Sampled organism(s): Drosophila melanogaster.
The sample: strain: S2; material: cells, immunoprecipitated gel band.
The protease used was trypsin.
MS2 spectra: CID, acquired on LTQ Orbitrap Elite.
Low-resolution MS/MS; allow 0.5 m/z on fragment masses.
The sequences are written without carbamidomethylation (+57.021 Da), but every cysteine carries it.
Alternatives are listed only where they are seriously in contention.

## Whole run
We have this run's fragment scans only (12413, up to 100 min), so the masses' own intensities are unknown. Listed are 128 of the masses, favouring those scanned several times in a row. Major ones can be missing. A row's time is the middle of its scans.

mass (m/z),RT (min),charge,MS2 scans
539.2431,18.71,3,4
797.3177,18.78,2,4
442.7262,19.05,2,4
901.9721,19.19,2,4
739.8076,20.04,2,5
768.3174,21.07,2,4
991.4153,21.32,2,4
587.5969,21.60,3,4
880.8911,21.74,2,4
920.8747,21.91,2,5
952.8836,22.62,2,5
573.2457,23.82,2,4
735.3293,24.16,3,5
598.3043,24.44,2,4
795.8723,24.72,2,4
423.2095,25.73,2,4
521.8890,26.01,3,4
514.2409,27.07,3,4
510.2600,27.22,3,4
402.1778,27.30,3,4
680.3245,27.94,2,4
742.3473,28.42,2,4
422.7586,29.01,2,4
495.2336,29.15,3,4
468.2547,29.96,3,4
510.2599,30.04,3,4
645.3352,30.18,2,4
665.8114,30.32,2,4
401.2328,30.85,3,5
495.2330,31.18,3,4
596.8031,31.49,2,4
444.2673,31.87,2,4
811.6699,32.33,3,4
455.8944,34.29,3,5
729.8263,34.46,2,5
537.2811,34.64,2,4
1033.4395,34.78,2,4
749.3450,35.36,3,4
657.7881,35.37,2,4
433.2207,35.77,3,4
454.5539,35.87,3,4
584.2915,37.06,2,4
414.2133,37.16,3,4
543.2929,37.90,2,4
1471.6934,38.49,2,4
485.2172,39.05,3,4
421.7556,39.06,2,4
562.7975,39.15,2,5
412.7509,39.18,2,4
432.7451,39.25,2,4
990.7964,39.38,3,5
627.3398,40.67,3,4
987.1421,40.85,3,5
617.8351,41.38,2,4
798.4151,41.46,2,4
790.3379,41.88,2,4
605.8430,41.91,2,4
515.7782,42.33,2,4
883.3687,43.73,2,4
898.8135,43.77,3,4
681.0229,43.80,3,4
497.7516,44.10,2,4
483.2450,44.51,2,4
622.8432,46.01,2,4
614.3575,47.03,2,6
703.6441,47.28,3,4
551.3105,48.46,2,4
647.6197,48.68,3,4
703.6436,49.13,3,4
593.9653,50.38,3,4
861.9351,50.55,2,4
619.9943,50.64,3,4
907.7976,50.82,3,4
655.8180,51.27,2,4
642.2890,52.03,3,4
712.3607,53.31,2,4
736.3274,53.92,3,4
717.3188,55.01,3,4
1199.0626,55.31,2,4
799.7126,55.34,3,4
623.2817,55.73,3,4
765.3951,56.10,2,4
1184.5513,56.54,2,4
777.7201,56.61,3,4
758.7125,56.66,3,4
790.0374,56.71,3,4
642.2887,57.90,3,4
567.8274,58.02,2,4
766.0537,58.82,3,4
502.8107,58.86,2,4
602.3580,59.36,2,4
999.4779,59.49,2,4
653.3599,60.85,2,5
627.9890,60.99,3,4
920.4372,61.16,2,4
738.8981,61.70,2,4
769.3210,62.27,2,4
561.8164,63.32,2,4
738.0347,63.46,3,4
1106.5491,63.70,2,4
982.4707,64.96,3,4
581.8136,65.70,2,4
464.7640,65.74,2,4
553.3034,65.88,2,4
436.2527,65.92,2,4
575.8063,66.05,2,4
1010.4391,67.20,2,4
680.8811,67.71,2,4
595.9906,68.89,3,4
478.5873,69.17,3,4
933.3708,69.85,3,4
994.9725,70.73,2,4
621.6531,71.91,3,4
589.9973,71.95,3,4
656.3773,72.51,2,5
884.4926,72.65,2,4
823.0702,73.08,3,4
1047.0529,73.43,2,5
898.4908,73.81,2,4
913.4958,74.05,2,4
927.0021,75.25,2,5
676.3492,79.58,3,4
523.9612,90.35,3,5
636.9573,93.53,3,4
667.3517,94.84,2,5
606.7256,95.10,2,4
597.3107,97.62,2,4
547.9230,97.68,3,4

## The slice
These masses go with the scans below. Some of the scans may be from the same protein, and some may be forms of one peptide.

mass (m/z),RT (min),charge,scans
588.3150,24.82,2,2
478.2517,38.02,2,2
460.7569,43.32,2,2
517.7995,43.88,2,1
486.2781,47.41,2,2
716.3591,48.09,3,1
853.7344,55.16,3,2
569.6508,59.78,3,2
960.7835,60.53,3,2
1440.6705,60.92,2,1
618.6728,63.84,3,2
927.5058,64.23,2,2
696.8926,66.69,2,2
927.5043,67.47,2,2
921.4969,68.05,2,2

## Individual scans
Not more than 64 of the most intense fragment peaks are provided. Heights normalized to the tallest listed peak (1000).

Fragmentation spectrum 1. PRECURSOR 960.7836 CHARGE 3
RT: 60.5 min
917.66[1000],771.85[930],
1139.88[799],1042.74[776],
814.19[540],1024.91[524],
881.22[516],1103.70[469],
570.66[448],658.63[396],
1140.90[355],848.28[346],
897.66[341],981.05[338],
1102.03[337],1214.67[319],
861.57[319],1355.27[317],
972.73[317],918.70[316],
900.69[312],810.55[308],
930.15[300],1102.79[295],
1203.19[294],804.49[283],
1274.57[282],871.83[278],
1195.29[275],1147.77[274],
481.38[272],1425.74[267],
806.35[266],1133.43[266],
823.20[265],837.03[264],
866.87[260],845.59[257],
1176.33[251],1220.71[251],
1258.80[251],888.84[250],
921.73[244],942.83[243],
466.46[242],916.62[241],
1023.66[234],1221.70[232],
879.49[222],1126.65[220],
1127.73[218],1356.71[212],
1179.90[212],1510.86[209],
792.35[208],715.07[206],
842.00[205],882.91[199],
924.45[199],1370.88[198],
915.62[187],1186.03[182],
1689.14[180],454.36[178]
First choice: SNTDNEFSDQVTSTNTPATVLSEGPIR
Estimated probability: 0.60
Alternative assignments: something else (0.40)
Source protein: Eukaryotic translation initiation factor 4G1, isoform B (eIF4G1, A8DZ29), if the peptide is right
Peak assignments:
570.66  y11++
658.63  y6
771.85  y7 or y15++
871.83  b16++
1042.74  y10
1139.88  y11
1140.90  y11 isotope
1425.74  b13

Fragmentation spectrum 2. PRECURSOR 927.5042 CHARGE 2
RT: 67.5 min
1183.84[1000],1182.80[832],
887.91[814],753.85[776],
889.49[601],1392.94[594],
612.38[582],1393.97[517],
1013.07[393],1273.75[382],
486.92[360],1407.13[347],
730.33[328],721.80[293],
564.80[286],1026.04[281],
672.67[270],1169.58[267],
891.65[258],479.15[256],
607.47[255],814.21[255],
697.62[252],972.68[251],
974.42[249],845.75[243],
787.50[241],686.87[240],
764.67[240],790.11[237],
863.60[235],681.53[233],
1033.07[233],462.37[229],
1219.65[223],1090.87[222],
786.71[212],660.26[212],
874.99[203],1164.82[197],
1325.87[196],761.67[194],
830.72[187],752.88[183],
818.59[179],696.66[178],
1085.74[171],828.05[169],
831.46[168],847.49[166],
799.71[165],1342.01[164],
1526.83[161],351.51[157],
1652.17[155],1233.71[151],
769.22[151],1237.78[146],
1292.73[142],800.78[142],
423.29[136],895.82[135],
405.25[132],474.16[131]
First choice: FEGKPIPNPLLGLDSTR
Estimated probability: 0.90
Alternative assignments: -
Source protein: BerH2-scFv-hpRNase (B0AZK4)
Peak assignments:
462.37  b4
672.67  b6
761.67  y7
1085.74  y10
1164.82  y11-H2O
1182.80  y11
1392.94  y13
1393.97  y13 isotope

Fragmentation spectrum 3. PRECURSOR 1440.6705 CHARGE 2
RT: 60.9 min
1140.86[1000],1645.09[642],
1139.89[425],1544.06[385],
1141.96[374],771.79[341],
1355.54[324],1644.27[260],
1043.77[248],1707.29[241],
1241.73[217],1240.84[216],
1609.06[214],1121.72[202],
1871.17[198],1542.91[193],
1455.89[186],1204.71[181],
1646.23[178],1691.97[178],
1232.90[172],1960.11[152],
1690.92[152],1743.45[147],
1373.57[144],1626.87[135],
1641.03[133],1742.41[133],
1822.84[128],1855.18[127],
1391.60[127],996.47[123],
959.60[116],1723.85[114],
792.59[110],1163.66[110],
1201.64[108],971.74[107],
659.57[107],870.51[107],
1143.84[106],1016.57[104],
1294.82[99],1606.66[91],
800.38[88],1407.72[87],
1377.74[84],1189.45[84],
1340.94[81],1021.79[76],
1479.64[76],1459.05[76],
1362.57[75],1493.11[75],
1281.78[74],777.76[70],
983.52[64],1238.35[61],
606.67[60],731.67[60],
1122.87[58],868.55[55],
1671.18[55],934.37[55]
First choice: SNTDNEFSDQVTSTNTPATVLSEGPIR
Estimated probability: 0.90
Alternative assignments: -
Source protein: Eukaryotic translation initiation factor 4G1, isoform B (eIF4G1, A8DZ29)
Peak assignments:
771.79  y7
870.51  y8
971.74  y9
1121.72  y11-H2O or b10-NH3
1139.89  y11
1240.84  y12
1407.72  b13-H2O
1455.89  y14
1542.91  y15
1641.03  b15
1723.85  b16-H2O
1871.17  y18

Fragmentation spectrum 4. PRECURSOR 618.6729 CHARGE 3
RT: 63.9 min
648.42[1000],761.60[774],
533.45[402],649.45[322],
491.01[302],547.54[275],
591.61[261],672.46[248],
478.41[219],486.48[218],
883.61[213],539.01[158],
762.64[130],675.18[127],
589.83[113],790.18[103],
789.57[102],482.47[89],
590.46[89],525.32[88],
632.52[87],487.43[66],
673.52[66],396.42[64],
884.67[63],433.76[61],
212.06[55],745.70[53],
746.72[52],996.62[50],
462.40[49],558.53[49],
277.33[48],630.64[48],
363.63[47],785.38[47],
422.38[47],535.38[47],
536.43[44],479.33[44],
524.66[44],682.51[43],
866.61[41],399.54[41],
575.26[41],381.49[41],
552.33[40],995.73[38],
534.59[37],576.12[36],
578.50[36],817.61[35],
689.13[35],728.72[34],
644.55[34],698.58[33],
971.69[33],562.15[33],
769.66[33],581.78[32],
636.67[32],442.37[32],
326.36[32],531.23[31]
Same neutral mass as scan 2, in a different charge state, but 4 min earlier. The peaks in common include scan 2's b4, b6 and y7.
First choice: FEGKPIPNPLLGLDSTR
Estimated probability: 0.99
Alternative assignments: -
Source protein: BerH2-scFv-hpRNase (B0AZK4)
Peak assignments:
277.33  b2
442.37  b8++
462.40  b4
478.41  y4
479.33  y4 isotope
486.48  y9++
491.01  b9++
547.54  b10++
632.52  b12++
648.42  y6 or y12++
672.46  b6
673.52  b6 isotope
689.13  b13++
761.60  y7
762.64  y7 isotope
769.66  b7
789.57  y15++
866.61  b8-NH3
883.61  b8
884.67  b8 isotope
971.69  y9

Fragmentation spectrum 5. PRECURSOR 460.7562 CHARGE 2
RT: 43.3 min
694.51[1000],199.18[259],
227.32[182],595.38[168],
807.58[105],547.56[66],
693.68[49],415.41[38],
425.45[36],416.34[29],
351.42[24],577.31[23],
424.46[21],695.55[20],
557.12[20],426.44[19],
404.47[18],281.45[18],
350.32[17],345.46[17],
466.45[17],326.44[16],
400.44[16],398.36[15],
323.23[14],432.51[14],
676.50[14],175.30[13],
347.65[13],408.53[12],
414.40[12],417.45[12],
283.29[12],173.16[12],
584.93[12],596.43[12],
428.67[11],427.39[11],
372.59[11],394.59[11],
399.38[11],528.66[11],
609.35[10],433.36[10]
First choice: (ac)-ALVYGVEK
Estimated probability: 0.90
Alternative assignments: -
Source protein: Mitochondrial 2-oxoglutarate/malate carrier protein (CG18418-RA, H1UUE4)
Peak assignments:
199.18  a2
227.32  b2
415.41  y4-NH3
577.31  y5-H2O
595.38  y5
596.43  y5 isotope
694.51  y6
695.55  y6 isotope
807.58  y7

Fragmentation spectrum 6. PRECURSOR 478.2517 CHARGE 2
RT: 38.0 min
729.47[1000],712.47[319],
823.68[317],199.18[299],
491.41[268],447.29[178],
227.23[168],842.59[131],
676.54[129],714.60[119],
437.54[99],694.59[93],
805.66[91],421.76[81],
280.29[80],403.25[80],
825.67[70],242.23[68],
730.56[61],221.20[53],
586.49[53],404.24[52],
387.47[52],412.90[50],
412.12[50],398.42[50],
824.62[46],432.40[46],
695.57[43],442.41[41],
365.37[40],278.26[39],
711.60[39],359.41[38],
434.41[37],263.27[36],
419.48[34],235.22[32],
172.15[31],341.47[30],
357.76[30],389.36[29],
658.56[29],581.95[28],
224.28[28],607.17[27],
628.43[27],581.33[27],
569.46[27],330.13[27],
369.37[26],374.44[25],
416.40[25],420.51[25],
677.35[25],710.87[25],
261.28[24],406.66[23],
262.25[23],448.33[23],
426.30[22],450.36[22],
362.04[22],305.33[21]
First choice: no reliable match

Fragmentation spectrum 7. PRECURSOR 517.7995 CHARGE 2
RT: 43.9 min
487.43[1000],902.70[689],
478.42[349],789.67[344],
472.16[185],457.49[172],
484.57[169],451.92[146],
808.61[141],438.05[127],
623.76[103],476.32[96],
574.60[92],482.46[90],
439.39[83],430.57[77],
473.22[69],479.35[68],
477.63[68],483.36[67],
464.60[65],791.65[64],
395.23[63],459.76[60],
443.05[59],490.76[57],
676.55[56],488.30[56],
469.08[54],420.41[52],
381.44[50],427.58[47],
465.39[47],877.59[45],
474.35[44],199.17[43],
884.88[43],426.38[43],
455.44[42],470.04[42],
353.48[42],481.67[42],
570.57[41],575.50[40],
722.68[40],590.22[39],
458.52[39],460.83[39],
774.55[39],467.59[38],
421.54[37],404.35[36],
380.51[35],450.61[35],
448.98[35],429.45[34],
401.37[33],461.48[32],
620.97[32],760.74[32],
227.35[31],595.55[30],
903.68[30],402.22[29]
First choice: unidentified

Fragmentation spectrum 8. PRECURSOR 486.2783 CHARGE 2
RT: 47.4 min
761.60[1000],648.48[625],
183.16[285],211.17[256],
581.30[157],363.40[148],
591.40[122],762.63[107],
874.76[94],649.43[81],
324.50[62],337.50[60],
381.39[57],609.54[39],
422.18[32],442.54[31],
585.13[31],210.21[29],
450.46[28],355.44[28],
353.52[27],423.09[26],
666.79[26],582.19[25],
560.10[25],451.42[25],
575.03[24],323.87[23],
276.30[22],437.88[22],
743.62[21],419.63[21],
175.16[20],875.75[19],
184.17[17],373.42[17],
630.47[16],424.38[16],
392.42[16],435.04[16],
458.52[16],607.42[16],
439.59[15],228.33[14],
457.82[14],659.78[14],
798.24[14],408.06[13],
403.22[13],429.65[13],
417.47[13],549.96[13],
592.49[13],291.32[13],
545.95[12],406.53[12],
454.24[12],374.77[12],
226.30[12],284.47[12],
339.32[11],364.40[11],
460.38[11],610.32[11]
First choice: PLLGLDSTR
Estimated probability: 0.99
Alternative assignments: -
Source protein: BerH2-scFv-hpRNase (B0AZK4)
Peak assignments:
175.16  y1
183.16  a2
211.17  b2
276.30  y2
324.50  b3
363.40  y3
364.40  y3 isotope
381.39  b4
437.88  y8++
591.40  y5
592.49  y5 isotope
609.54  b6
648.48  y6
649.43  y6 isotope
743.62  y7-H2O
761.60  y7
762.63  y7 isotope
874.76  y8
875.75  y8 isotope

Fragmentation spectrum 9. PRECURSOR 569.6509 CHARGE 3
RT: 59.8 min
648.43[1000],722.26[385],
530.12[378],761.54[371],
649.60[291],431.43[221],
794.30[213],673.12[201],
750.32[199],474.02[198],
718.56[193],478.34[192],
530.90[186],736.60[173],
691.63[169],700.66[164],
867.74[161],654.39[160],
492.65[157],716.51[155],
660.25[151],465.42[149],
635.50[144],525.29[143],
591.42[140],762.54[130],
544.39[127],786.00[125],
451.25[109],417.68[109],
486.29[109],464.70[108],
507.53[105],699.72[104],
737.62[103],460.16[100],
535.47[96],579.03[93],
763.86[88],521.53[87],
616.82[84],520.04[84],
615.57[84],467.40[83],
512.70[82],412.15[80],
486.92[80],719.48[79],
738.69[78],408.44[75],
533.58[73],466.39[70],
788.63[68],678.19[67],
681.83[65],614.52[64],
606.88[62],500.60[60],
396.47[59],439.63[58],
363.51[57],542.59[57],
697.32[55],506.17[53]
Relative to scan 4, the neutral mass is about 147.07 Da lighter. The peaks in common include that scan's y4, y7 and y9++. Shifted by that mass, divided by the ion's charge: scan 4's b10++ to 474.02 (b9++ here), b13++ to 615.57 (b12++ here).
First choice: EGKPIPNPLLGLDSTR
Estimated probability: 0.99
Alternative assignments: -
Source protein: BerH2-scFv-hpRNase (B0AZK4)
Peak assignments:
408.44  b8-H2O++
474.02  b9++
478.34  y4
486.29  y9++
530.12  b10++
591.42  y5
615.57  b12++
648.43  y6
649.60  y6 isotope
673.12  b13++
716.51  b14++
761.54  y7
762.54  y7 isotope

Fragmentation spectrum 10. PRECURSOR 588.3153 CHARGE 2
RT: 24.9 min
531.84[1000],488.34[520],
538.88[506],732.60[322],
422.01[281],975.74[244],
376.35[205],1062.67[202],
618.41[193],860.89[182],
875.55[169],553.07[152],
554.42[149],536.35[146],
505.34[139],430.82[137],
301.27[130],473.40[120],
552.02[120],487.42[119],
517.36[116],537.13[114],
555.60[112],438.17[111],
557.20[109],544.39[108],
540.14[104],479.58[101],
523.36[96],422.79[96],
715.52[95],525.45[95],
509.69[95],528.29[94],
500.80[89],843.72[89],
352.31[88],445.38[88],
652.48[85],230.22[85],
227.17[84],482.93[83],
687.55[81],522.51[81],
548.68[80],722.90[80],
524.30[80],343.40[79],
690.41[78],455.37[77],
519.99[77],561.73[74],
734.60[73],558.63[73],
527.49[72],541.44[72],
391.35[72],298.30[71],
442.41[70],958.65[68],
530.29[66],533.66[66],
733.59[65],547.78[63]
First choice: LSDQNLETKK
Estimated probability: 0.99
Alternative assignments: -
Source protein: Eukaryotic translation initiation factor 4G1, isoform B (eIF4G1, A8DZ29)
Peak assignments:
298.30  b3-H2O
376.35  y3
430.82  y7++
487.42  y4-H2O
488.34  y8++
505.34  y4
530.29  a5
531.84  y9++
541.44  b5-NH3
618.41  y5
715.52  y6-NH3
732.60  y6
733.59  y6 isotope
958.65  y8-NH3
975.74  y8
1062.67  y9

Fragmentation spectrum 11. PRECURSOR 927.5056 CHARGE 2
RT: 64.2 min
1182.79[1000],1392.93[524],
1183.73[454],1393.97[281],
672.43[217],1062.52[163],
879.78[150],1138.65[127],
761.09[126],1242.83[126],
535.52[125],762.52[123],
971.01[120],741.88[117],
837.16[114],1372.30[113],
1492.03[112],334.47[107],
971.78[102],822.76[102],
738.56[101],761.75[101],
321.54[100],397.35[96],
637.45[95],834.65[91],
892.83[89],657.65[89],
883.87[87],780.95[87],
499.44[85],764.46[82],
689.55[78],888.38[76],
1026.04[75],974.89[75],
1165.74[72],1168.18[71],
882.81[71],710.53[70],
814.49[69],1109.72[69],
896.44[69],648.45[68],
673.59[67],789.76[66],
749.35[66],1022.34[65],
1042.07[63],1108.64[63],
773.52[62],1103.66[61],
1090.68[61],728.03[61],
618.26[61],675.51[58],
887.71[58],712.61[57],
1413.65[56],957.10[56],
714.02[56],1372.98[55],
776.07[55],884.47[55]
Same neutral mass as scan 4, in a different charge state and at about the same time. Recurring here: scan 4's b6, b8, y7 and y15++.
First choice: FEGKPIPNPLLGLDSTR
Estimated probability: 0.99
Alternative assignments: -
Source protein: BerH2-scFv-hpRNase (B0AZK4)
Peak assignments:
334.47  b3
648.45  y6
672.43  b6
673.59  b6 isotope
761.09  y14++
761.75  y7
789.76  y15++
883.87  b8
1165.74  y11-NH3
1182.79  y11
1183.73  y11 isotope
1392.93  y13
1393.97  y13 isotope
1492.03  b14

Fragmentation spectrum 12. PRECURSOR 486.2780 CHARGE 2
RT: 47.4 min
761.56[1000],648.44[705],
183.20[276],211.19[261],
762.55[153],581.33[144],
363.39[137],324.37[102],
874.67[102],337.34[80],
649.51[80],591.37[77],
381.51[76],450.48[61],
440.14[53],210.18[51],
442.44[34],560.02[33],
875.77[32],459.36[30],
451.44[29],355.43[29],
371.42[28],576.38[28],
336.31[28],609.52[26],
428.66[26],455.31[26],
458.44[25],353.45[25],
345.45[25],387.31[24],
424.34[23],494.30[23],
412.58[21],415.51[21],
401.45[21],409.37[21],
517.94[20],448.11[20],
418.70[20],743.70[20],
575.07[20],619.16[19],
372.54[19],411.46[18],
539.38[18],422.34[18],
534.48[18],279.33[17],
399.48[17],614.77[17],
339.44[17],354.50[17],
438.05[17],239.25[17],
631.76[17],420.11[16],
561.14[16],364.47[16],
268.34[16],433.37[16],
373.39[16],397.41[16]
Same precursor as scan 8 and at about the same time. Recurring here: scan 8's b2, b3, b6, y6, y7 and y8.
First choice: PLLGLDSTR
Estimated probability: 0.99
Alternative assignments: -
Source protein: BerH2-scFv-hpRNase (B0AZK4)
Peak assignments:
183.20  a2
211.19  b2
324.37  b3
363.39  y3 or b4-H2O
609.52  b6
648.44  y6
649.51  y6 isotope
761.56  y7
762.55  y7 isotope
874.67  y8
875.77  y8 isotope

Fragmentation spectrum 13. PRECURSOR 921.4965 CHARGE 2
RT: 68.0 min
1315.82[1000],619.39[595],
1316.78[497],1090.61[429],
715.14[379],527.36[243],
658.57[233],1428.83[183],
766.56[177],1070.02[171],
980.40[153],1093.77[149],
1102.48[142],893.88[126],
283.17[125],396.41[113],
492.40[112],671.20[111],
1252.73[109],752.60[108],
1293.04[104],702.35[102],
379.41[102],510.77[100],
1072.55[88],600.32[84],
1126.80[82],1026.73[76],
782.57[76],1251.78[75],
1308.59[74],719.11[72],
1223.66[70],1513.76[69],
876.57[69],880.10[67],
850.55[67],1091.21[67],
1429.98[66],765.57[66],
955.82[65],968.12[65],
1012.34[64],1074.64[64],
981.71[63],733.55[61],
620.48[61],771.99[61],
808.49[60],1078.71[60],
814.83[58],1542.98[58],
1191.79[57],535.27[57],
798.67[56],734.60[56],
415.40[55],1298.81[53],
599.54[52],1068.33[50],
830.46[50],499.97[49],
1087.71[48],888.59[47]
First choice: NVSILPQPNLM(ox)PSFIR
Estimated probability: 0.90
Alternative assignments: -
Source protein: Eukaryotic translation initiation factor 4G1, isoform B (eIF4G1, A8DZ29)
Peak assignments:
283.17  b3-H2O
396.41  b4-H2O
527.36  b5
619.39  y5
620.48  y5 isotope
658.57  y11++
715.14  y12++
752.60  b7
766.56  y6
1072.55  y9-H2O
1090.61  y9
1223.66  b11
1315.82  y11
1316.78  y11 isotope
1428.83  y12
1429.98  y12 isotope

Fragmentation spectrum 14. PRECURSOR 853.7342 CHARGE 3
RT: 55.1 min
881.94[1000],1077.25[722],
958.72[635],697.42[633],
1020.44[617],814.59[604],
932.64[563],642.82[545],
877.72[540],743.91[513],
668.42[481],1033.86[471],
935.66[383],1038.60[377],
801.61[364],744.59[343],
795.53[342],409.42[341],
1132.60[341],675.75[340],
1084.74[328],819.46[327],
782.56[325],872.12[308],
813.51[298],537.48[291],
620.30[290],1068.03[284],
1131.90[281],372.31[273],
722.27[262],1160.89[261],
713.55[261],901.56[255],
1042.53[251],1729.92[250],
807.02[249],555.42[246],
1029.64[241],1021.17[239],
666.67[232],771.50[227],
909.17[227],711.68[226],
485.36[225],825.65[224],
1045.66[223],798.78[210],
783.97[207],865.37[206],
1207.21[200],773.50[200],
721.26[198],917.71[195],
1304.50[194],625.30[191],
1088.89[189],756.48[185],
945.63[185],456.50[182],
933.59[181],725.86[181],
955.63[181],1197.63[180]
First choice: NEQLSAQYFGTLSSTTPGGSQGGSGK
Estimated probability: 0.90
Alternative assignments: -
Source protein: Eukaryotic translation initiation factor 4G1, isoform B (eIF4G1, A8DZ29)
Peak assignments:
372.31  b3
485.36  b4
555.42  b5-NH3
620.30  y7
625.30  b6-H2O
711.68  y16++ or b13-H2O++
771.50  b7
813.51  y18++ or y10-H2O
814.59  b15++
865.37  b16++
932.64  y11
933.59  y11 isotope
1033.86  y12
1207.21  b25++

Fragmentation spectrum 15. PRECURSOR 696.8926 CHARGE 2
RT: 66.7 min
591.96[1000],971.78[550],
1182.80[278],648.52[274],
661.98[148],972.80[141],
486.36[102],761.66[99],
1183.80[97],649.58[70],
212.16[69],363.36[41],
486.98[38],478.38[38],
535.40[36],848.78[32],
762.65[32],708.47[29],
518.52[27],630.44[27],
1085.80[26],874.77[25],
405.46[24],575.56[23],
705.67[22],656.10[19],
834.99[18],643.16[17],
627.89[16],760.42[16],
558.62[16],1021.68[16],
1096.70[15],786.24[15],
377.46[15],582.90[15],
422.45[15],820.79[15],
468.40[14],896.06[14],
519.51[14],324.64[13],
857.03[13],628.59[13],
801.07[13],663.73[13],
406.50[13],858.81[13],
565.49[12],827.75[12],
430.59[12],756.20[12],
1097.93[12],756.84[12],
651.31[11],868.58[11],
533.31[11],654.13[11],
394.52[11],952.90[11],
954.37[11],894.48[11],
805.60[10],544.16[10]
Against scan 9, this peptide measures about 314.16 Da lighter. The peaks in common include that scan's y4, y6, y7 and y9++.
First choice: PIPNPLLGLDSTR
Estimated probability: 0.98
Alternative assignments: -
Source protein: BerH2-scFv-hpRNase (B0AZK4)
Peak assignments:
363.36  y3
405.46  b4-NH3
478.38  y4
486.36  y9++
591.96  y11++
630.44  y6-H2O
648.52  y6
649.58  y6 isotope
761.66  y7
762.65  y7 isotope
874.77  y8
971.78  y9
972.80  y9 isotope
1085.80  y10
1182.80  y11
1183.80  y11 isotope

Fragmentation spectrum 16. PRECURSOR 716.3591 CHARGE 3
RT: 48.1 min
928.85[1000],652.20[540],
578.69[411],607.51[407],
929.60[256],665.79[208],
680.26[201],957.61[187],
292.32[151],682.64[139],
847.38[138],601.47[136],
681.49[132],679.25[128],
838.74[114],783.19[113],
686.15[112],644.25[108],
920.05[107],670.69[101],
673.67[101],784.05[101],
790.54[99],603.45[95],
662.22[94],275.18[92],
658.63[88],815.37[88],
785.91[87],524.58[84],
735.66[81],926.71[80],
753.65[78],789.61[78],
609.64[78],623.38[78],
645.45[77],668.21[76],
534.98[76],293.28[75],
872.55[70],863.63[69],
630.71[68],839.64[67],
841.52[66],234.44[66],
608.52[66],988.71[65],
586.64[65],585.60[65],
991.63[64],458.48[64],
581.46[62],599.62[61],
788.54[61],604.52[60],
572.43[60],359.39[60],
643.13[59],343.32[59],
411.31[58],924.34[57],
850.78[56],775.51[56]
First choice: YQYQYVPTLQQQPPHTR
Estimated probability: 0.99
Alternative assignments: -
Source protein: Eukaryotic translation initiation factor 4G1, isoform B (eIF4G1, A8DZ29)
Peak assignments:
275.18  b2-NH3
292.32  b2 or b4++
578.69  b9++
603.45  y10++
607.51  y5
608.52  y5 isotope
652.20  y11++
662.22  y16+++
783.19  y13++
847.38  y14++
863.63  y7
924.34  b7-H2O
928.85  y15++
991.63  y8

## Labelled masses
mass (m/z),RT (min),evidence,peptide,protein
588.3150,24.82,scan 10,LSDQNLETKK,eIF4G1
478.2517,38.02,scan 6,unknown,-
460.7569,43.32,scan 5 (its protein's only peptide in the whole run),(ac)-ALVYGVEK,Mitochondrial 2-oxoglutarate/malate carrier protein (H1UUE4) (rests on one peptide)
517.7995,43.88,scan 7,unknown,-
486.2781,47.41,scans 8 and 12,PLLGLDSTR,BerH2-scFv-hpRNase (B0AZK4)
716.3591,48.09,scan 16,YQYQYVPTLQQQPPHTR,eIF4G1
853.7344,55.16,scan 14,NEQLSAQYFGTLSSTTPGGSQGGSGK,eIF4G1
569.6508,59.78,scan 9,EGKPIPNPLLGLDSTR,BerH2-scFv-hpRNase (B0AZK4)
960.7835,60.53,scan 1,SNTDNEFSDQVTSTNTPATVLSEGPIR (uncertain),"eIF4G1, if the peptide is right"
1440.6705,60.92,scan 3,SNTDNEFSDQVTSTNTPATVLSEGPIR,eIF4G1
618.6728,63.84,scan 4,FEGKPIPNPLLGLDSTR,BerH2-scFv-hpRNase (B0AZK4)
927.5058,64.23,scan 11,FEGKPIPNPLLGLDSTR,BerH2-scFv-hpRNase (B0AZK4)
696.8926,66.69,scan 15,PIPNPLLGLDSTR,BerH2-scFv-hpRNase (B0AZK4)
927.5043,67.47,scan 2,FEGKPIPNPLLGLDSTR,BerH2-scFv-hpRNase (B0AZK4)
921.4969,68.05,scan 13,NVSILPQPNLM(ox)PSFIR,eIF4G1

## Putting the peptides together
- Scans 2, 4, 8, 9, 11, 12 and 15: 4 peptides of BerH2-scFv-hpRNase (B0AZK4). These scans cover residues 416-432 of its 440 residues.
- Scans 3, 10, 13, 14 and 16: 5 peptides of Eukaryotic translation initiation factor 4G1, isoform B (eIF4G1, A8DZ29). These scans cover residues 366-382, 499-525, 896-911, 1273-1298 and 1381-1390 of its 1919 residues. Scan 1 may belong here too.